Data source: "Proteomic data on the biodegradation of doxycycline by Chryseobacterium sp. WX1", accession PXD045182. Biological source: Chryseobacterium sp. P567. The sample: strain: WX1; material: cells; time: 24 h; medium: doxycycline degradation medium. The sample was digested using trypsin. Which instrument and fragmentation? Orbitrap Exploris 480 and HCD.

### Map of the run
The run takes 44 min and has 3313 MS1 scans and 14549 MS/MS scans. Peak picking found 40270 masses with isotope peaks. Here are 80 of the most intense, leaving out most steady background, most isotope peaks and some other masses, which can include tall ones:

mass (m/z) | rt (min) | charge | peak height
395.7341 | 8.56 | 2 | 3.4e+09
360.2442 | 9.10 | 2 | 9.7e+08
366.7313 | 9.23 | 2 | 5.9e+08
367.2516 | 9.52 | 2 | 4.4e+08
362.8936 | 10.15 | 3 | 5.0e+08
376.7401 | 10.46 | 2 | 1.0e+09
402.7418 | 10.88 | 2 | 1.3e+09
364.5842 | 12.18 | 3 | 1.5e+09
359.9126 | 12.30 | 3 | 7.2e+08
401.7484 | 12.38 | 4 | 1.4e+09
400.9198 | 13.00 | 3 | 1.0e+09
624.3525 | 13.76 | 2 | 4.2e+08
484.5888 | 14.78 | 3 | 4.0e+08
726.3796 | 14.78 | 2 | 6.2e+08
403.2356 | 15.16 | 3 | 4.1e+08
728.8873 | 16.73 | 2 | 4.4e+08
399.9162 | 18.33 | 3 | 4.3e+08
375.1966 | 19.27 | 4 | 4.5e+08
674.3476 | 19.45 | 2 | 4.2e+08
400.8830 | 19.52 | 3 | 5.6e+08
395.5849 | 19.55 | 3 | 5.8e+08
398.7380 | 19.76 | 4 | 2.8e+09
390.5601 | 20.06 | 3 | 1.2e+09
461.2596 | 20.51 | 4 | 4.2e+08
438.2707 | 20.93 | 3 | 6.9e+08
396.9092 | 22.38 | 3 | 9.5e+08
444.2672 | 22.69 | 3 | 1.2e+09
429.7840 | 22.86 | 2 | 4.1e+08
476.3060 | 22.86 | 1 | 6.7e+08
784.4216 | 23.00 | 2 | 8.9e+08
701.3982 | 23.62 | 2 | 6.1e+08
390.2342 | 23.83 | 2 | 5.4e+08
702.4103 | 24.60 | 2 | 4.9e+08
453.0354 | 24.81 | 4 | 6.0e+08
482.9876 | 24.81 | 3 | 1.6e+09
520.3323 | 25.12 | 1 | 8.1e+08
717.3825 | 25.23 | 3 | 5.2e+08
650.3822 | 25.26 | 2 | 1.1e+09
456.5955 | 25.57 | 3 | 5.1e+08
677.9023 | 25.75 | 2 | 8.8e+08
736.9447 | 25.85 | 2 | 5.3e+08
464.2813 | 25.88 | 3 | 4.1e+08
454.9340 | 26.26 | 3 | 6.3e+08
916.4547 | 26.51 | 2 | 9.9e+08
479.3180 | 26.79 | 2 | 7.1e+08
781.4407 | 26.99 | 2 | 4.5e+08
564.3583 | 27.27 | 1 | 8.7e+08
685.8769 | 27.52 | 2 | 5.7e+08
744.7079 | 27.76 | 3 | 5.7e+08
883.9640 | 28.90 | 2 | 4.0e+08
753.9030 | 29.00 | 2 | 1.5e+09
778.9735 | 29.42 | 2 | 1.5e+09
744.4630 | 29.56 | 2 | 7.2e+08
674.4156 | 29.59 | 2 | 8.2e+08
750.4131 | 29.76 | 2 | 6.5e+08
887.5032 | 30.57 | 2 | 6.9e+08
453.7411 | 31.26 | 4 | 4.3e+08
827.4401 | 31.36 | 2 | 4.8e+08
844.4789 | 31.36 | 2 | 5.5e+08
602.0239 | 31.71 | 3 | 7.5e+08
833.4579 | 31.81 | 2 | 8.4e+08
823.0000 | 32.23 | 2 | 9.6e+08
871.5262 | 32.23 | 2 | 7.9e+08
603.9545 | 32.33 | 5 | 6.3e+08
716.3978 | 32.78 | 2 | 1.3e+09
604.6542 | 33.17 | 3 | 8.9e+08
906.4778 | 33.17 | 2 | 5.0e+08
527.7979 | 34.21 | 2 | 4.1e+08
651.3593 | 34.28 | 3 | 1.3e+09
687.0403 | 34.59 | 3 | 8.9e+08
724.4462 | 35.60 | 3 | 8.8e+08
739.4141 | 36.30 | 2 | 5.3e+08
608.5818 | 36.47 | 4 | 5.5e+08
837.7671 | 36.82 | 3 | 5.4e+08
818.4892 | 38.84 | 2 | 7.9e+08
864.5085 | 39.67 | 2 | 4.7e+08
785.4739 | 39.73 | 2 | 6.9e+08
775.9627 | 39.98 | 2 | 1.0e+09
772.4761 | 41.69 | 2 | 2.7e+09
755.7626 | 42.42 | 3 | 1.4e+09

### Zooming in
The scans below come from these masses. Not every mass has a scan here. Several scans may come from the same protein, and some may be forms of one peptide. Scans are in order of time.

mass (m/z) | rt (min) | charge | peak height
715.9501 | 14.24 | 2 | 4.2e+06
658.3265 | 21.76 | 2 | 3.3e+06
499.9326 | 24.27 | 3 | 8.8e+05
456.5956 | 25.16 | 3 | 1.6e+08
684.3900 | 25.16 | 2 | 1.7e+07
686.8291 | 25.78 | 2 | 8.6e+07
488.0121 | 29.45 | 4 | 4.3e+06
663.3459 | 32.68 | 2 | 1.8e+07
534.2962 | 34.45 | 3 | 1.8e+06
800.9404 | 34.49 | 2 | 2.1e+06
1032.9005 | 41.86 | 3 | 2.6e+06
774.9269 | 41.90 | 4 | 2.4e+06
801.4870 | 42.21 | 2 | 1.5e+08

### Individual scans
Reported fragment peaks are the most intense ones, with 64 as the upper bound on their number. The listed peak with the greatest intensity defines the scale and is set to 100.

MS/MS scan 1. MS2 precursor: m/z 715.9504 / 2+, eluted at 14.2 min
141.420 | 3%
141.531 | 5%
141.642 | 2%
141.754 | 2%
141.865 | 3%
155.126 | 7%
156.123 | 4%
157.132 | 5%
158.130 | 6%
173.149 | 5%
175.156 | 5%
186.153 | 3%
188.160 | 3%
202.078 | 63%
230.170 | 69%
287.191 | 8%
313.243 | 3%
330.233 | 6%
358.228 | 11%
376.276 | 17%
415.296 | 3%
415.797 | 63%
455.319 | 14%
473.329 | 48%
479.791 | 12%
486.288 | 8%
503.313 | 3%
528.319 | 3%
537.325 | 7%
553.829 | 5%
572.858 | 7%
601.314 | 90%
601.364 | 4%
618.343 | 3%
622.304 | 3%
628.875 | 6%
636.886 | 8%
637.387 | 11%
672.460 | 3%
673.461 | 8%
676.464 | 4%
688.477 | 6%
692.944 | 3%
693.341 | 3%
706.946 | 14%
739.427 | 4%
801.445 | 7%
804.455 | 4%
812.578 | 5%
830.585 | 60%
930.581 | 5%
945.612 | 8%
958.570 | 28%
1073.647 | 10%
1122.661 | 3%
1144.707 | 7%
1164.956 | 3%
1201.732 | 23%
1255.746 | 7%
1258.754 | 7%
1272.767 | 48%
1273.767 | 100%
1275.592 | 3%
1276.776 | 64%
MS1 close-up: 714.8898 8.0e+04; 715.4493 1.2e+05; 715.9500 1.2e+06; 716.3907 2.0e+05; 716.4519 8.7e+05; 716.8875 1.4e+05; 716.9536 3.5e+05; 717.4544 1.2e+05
Peak identities: 376.276 is y1, 473.329 is y2, 830.585 is y3, 945.612 is y4, 1144.707 is y6, 572.858 is y6 2+, 287.191 is b1, 358.228 is b2, 486.288 is b3, 601.314 is b4, 958.570 is b5, 479.791 is b5 2+, 528.319 is b6 2+, 455.319 is y2-H2O, 812.578 is y3-H2O, 330.233 is a2, 930.581 is a5, 706.946 is p-H2O 2+, 230.170 is intact tag
Possible identities:
1. (+229.16)-GAQDK(+229.16)PK(+229.16) 0.98

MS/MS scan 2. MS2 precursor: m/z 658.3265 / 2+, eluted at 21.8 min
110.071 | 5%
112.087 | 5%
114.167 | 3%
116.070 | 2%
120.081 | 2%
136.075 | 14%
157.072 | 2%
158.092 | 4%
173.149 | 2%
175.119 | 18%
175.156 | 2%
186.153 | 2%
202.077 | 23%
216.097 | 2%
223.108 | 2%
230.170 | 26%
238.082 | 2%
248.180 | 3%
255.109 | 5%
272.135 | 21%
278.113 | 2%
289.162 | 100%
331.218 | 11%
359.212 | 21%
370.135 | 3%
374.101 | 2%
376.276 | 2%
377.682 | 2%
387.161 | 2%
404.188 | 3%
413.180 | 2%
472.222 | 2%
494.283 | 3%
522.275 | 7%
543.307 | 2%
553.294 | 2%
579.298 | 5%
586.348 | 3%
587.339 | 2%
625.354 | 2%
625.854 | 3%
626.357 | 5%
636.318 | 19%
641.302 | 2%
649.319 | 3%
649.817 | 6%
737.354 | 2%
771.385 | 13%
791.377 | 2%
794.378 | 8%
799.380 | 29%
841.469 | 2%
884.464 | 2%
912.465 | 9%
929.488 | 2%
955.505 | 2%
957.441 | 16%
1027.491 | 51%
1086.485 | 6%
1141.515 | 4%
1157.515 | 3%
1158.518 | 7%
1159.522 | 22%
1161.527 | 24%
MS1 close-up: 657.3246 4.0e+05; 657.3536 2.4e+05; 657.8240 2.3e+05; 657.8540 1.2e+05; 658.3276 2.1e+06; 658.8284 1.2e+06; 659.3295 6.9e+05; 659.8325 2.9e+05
Peak identities: 175.119 is y1, 289.162 is y2, 404.188 is y3, 737.354 is y6, 794.378 is y7, 957.441 is y8, 359.212 is b1, 522.275 is b2, 579.298 is b3, 636.318 is b4, 799.380 is b5, 912.465 is b6, 1027.491 is b7, 158.092 is y1-NH3, 272.135 is y2-NH3, 387.161 is y3-NH3, 331.218 is a1, 494.283 is a2, 771.385 is a5, 884.464 is a6, 649.319 is p-H2O 2+, 649.817 is p-NH3 2+, 278.113 is internal YGG, 112.087 is Imm-R-NH3, 136.075 is Imm-Y, 230.170 is intact tag
Possible identities:
1. (+229.16)-EYGGYLN(+0.98)NR 0.99

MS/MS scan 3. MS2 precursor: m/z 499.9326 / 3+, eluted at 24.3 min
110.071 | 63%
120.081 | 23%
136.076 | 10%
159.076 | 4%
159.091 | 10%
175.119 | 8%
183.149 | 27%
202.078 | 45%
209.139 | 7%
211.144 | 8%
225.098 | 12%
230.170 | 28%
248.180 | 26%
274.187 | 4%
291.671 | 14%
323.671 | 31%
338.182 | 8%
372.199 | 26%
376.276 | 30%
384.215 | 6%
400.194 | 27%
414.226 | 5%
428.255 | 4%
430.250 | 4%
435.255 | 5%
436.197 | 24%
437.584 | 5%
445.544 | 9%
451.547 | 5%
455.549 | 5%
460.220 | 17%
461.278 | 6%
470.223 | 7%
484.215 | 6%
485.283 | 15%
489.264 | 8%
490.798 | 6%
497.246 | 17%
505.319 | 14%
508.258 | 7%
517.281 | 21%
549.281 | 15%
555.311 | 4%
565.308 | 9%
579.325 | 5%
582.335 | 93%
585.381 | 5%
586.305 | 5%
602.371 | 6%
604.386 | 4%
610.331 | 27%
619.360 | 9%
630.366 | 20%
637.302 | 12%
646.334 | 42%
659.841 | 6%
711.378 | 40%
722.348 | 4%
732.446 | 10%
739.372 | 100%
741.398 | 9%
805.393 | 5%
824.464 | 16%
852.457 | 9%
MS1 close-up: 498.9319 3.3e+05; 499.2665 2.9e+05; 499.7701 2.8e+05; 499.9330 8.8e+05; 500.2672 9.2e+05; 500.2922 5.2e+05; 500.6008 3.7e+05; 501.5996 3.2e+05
Peak identities: 175.119 is y1, 436.197 is y4, 549.281 is y5, 646.334 is y6, 323.671 is y6 2+, 400.194 is b3, 497.246 is b4, 610.331 is b5, 739.372 is b6, 852.457 is b7, 485.283 is y5-CH4SO, 291.671 is y6-CH4SO 2+, 722.348 is b6-NH3, 372.199 is a3, 582.335 is a5, 711.378 is a6, 824.464 is a7
Possible identities:
1. RNEPIEIPIGM(+15.99)GR 0.99

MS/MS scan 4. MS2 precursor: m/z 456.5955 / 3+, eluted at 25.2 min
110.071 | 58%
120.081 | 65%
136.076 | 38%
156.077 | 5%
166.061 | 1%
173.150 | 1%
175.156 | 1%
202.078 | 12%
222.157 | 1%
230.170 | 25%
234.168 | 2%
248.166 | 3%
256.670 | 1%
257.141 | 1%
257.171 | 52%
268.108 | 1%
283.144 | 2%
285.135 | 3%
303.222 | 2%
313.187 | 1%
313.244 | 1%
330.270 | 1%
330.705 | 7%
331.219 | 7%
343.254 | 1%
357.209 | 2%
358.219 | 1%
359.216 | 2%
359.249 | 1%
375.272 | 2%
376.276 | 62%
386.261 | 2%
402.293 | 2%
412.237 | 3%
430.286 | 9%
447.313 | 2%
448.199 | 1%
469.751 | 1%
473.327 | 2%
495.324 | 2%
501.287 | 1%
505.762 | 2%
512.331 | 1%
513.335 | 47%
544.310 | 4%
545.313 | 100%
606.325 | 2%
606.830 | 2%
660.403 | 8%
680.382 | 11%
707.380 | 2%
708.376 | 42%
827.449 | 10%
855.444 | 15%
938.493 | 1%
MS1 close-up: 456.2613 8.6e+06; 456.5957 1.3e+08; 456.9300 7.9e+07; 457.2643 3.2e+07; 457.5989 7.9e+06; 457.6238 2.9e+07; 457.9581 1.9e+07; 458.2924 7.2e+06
Peak identities: 376.276 is y1, 513.335 is y2, 257.171 is y2 2+, 660.403 is y3, 330.705 is y3 2+, 412.237 is y4 2+, 938.493 is y5, 469.751 is y5 2+, 331.219 is b1, 430.286 is b2, 545.313 is b3, 708.376 is b4, 855.444 is b5, 359.249 is y1-NH3, 495.324 is y2-H2O, 303.222 is a1, 402.293 is a2, 680.382 is a4, 827.449 is a5, 257.141 is internal FH-CO, 285.135 is internal FH, 448.199 is internal YFH, 110.071 is Imm-H, 120.081 is Imm-F, 136.076 is Imm-Y, 230.170 is intact tag
Possible identities:
1. (+229.16)-TVDYFHK(+229.16) 0.99

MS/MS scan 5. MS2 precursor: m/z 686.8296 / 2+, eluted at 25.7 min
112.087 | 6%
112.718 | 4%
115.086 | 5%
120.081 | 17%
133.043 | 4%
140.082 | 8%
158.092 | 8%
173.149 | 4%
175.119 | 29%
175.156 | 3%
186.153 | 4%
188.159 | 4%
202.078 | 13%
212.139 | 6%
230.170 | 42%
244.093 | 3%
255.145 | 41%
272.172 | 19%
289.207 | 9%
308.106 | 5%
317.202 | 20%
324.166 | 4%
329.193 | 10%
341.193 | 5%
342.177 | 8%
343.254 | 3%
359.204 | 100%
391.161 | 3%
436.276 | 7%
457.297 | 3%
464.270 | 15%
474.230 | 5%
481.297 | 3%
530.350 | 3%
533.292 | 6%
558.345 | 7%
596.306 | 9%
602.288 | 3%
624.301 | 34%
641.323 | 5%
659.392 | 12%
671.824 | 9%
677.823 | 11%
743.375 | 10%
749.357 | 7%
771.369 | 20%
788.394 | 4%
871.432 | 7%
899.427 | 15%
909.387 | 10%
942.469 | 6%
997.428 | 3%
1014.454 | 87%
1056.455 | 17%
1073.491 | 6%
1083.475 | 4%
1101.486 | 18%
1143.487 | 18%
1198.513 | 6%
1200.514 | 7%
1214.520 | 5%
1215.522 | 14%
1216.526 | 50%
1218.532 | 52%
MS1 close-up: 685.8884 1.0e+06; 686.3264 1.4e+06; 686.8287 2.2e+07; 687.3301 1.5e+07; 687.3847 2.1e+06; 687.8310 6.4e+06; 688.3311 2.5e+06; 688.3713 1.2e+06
Peak identities: 175.119 is y1, 272.172 is y2, 359.204 is y3, 474.230 is y4, 602.288 is y5, 749.357 is y6, 909.387 is y7, 1056.455 is y8, 317.202 is b1, 464.270 is b2, 624.301 is b3, 771.369 is b4, 899.427 is b5, 1014.454 is b6, 1101.486 is b7, 158.092 is y1-NH3, 255.145 is y2-NH3, 341.193 is y3-H2O, 342.177 is y3-NH3, 997.428 is b6-NH3, 1083.475 is b7-H2O, 289.207 is a1, 436.276 is a2, 596.306 is a3, 743.375 is a4, 871.432 is a5, 1073.491 is a7, 677.823 is p-H2O 2+, 244.093 is internal QD, 308.106 is internal FC(+57.02), 391.161 is internal FQD, 112.087 is Imm-R-NH3, 120.081 is Imm-F, 133.043 is Imm-C(cam), 230.170 is intact tag
Possible identities:
1. (+229.16)-SFC(+57.02)FQDSPR 0.99

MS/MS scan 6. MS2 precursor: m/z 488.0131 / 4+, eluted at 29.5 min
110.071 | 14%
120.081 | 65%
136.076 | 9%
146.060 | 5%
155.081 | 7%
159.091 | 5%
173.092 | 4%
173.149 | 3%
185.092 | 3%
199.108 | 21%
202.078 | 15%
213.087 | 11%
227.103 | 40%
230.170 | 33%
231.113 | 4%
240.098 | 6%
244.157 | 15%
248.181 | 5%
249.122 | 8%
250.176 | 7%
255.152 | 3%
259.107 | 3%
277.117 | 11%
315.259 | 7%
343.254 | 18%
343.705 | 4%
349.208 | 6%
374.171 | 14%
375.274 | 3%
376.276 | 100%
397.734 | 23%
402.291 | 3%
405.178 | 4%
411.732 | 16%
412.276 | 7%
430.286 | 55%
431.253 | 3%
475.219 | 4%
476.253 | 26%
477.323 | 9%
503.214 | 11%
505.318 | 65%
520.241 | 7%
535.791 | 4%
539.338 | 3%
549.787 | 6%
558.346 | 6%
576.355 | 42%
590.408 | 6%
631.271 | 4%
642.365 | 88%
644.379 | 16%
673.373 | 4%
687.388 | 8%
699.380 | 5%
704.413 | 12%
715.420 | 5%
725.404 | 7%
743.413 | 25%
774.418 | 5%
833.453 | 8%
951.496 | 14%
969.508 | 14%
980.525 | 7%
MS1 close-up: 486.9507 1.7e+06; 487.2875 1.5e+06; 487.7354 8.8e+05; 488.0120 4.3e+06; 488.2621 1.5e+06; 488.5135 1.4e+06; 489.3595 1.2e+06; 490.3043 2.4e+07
Peak identities: 376.276 is y1, 505.318 is y2, 576.355 is y3, 704.413 is y4, 833.453 is y5, 980.525 is y6, 343.254 is b1, 430.286 is b2, 642.365 is b4, 743.413 is b5, 969.508 is b7, 244.157 is y2-H2O 2+, 558.346 is y3-H2O, 687.388 is y4-NH3, 343.705 is y4-H2O 2+, 412.276 is b2-H2O, 725.404 is b5-H2O, 951.496 is b7-H2O, 315.259 is a1, 402.291 is a2, 715.420 is a5, 185.092 is internal SP, 199.108 is internal TP, 213.087 is internal PD, 227.103 is internal PE, 249.122 is internal EF-CO, 259.107 is internal EF-H2O, 277.117 is internal EF, 374.171 is internal PEF, 405.178 is internal FEQ, 475.219 is internal TPEF, 503.214 is internal PEFE, 631.271 is internal PEFEQ, 120.081 is Imm-F, 230.170 is intact tag
Possible identities:
1. (+229.16)-ISPDTPEFEQAEK(+229.16) 0.99

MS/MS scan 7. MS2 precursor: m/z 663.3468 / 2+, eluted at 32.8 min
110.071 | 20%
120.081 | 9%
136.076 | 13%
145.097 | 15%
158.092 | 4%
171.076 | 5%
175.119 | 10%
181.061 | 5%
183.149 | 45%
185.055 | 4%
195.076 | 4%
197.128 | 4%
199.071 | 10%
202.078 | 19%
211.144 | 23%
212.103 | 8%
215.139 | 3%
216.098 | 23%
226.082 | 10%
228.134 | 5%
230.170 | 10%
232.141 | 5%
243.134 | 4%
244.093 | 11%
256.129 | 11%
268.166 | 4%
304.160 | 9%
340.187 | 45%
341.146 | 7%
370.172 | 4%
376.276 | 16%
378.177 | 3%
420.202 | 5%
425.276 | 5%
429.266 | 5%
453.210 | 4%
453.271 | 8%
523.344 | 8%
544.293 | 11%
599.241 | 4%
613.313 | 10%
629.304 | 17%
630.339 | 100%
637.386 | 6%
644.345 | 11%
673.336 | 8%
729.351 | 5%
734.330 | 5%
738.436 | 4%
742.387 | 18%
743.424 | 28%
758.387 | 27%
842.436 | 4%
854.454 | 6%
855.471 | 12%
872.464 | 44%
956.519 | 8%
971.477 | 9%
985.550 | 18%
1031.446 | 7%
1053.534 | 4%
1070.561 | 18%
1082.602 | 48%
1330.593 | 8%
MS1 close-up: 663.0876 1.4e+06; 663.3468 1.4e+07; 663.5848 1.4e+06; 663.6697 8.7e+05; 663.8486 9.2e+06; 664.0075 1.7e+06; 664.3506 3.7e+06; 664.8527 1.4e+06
Peak identities: 175.119 is y1, 232.141 is y2, 420.202 is y4, 630.339 is y6, 743.424 is y7, 872.464 is y8, 985.550 is y9, 1082.602 is y10, 244.093 is b2, 341.146 is b3, 158.092 is y1-NH3, 613.313 is y6-NH3, 854.454 is y8-H2O, 226.082 is b2-H2O, 216.098 is a2, 268.166 is internal PIG, 340.187 is internal EPI, 453.271 is internal PIEI
Possible identities:
1. NEPIEIPIGMGR 0.99

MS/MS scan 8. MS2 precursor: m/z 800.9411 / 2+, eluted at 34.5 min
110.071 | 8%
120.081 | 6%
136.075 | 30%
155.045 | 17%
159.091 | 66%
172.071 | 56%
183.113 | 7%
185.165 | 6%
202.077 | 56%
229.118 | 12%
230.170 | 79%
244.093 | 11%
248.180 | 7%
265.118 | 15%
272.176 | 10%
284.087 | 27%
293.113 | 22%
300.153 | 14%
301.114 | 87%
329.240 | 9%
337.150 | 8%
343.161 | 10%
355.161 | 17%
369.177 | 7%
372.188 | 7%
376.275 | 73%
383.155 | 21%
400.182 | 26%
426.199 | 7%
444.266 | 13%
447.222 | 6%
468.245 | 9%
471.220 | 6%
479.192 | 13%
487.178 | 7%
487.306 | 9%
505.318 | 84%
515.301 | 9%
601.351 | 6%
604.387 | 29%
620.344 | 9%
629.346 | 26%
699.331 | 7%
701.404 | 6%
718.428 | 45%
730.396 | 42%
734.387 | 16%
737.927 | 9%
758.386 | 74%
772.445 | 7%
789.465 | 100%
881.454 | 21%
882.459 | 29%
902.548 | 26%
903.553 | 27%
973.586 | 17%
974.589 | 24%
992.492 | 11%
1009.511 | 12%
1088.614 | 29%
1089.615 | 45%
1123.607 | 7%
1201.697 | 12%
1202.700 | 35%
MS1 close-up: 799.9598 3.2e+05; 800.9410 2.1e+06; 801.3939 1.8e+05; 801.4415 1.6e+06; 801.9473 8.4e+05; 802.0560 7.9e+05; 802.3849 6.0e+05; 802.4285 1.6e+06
Peak identities: 376.275 is y1, 505.318 is y2, 604.387 is y3, 718.428 is y4, 789.465 is y5, 902.548 is y6, 973.586 is y7, 1088.614 is y8, 1201.697 is y9, 601.351 is y9 2+, 172.071 is b2, 301.114 is b3, 400.182 is b4, 699.331 is b7, 487.306 is y2-H2O, 701.404 is y4-NH3, 155.045 is b2-NH3, 284.087 is b3-NH3, 383.155 is b4-NH3, 372.188 is a4, 229.118 is internal EV, 244.093 is internal NE, 300.153 is internal IDA, 343.161 is internal NEV, 230.170 is intact tag, 903.553 is y6 isotope
Possible identities:
1. GNEVIDAIANVEK(+229.16) 0.99

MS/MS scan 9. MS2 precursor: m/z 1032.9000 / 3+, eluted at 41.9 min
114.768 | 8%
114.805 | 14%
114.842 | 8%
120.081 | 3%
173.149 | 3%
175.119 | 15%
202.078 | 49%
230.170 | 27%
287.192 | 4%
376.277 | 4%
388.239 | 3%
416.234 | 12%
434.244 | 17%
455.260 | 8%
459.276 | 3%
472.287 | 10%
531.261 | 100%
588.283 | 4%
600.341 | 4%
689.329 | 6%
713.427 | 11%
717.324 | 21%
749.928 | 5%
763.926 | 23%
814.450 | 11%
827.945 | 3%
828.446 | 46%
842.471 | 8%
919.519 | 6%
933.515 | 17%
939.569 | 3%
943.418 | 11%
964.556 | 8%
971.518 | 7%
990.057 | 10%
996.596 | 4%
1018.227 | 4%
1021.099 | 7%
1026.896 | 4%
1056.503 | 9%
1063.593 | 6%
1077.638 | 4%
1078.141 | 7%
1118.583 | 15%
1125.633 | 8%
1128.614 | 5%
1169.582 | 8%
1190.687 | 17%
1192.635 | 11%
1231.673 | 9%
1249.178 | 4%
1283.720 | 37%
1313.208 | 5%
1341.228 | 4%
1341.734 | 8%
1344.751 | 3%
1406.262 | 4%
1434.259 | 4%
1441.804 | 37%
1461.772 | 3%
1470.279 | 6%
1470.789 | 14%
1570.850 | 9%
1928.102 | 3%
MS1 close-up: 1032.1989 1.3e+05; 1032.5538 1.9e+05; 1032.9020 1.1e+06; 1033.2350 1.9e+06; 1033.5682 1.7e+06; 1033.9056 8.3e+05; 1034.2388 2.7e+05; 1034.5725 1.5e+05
Peak identities: 175.119 is y1, 472.287 is y4, 600.341 is y5, 713.427 is y6, 842.471 is y7, 971.518 is y8, 1118.583 is y9, 1231.673 is y10, 1344.751 is y11, 1441.804 is y12, 1570.850 is y13, 1928.102 is y14, 964.556 is y14 2+, 1021.099 is y15 2+, 1077.638 is y16 2+, 1190.687 is y18 2+, 1283.720 is y20 2+, 1341.228 is y21 2+, 287.192 is b1, 416.234 is b2, 531.261 is b3, 588.283 is b4, 717.324 is b5, 943.418 is b7, 1056.503 is b8, 1169.582 is b9, 763.926 is b10 2+, 828.446 is b11 2+, 933.515 is b13 2+, 990.057 is b14 2+, 1063.593 is b15 2+, 1192.635 is b17 2+, 1249.178 is b18 2+, 1313.208 is b19 2+, 455.260 is y4-NH3, 388.239 is a2, 689.329 is a5, 1026.896 is p-H2O 3+, 939.569 is internal PELIK(+229.16)E, 120.081 is Imm-F, 230.170 is intact tag, 1078.141 is y16 2+ isotope, 1341.734 is y21 2+ isotope
Possible identities:
1. (+229.16)-GEN(+0.98)GEPELIK(+229.16)EPLIFEEIQPTVR 0.99

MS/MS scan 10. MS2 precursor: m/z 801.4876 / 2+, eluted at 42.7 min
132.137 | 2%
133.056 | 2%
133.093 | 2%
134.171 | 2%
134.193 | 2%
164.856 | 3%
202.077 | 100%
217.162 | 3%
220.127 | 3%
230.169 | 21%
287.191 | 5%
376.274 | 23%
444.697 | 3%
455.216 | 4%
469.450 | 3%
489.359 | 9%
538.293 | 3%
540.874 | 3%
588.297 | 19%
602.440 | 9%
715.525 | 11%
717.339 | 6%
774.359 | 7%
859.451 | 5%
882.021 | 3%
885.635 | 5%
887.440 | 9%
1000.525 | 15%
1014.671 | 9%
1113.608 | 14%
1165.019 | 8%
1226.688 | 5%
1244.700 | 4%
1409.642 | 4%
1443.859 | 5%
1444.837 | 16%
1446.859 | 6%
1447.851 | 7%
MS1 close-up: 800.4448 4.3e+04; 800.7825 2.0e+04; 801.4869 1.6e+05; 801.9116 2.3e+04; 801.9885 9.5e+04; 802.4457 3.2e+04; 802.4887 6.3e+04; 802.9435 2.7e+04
Peak identities: 376.274 is y1, 489.359 is y2, 602.440 is y3, 715.525 is y4, 885.635 is y6, 1014.671 is y7, 287.191 is b1, 588.297 is b3, 717.339 is b4, 774.359 is b5, 887.440 is b6, 1000.525 is b7, 1113.608 is b8, 1226.688 is b9, 859.451 is a6, 230.169 is intact tag
Possible identities:
1. (+229.16)-GWDEGILLLK(+229.16) 0.99

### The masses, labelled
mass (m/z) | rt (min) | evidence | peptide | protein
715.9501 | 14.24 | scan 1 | (+229.16)-GAQDK(+229.16)PK(+229.16) | peptidylprolyl isomerase (A0A411DUA7)
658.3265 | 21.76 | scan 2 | (+229.16)-EYGGYLN(+0.98)NR | succinate dehydrogenase (A0A411DJG2)
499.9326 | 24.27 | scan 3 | RNEPIEIPIGM(+15.99)GR | peptidylprolyl isomerase (A0A411DUA7)
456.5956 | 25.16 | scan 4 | (+229.16)-TVDYFHK(+229.16) | succinate dehydrogenase (A0A411DJG2)
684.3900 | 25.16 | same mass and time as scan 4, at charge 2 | (+229.16)-TVDYFHK(+229.16) | succinate dehydrogenase (A0A411DJG2)
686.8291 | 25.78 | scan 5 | (+229.16)-SFC(+57.02)FQDSPR | succinate dehydrogenase (A0A411DJG2)
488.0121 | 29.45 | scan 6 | (+229.16)-ISPDTPEFEQAEK(+229.16) | succinate dehydrogenase (A0A411DJG2)
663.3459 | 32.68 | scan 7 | NEPIEIPIGMGR | peptidylprolyl isomerase (A0A411DUA7)
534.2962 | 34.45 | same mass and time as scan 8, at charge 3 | GNEVIDAIANVEK(+229.16) | peptidylprolyl isomerase (A0A411DUA7)
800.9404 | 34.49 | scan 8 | GNEVIDAIANVEK(+229.16) | peptidylprolyl isomerase (A0A411DUA7)
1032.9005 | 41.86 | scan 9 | (+229.16)-GEN(+0.98)GEPELIK(+229.16)EPLIFEEIQPTVR | succinate dehydrogenase (A0A411DJG2)
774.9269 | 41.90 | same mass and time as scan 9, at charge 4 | (+229.16)-GEN(+0.98)GEPELIK(+229.16)EPLIFEEIQPTVR | succinate dehydrogenase (A0A411DJG2)
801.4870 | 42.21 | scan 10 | (+229.16)-GWDEGILLLK(+229.16) | peptidylprolyl isomerase (A0A411DUA7)

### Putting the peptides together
- Scans 1, 3, 7, 8 and 10: 5 peptides of peptidylprolyl isomerase (EU348_21225, A0A411DUA7, Chryseobacterium indologenes). These scans cover residues 154-173, 289-301 and 305-314 of its 354 residues.
- Scans 2, 4, 5, 6 and 9: 5 peptides of succinate dehydrogenase (EU348_04610, A0A411DJG2, Chryseobacterium indologenes). These scans cover residues 61-69, 137-145, 469-481, 498-504 and 613-635 of its 638 residues.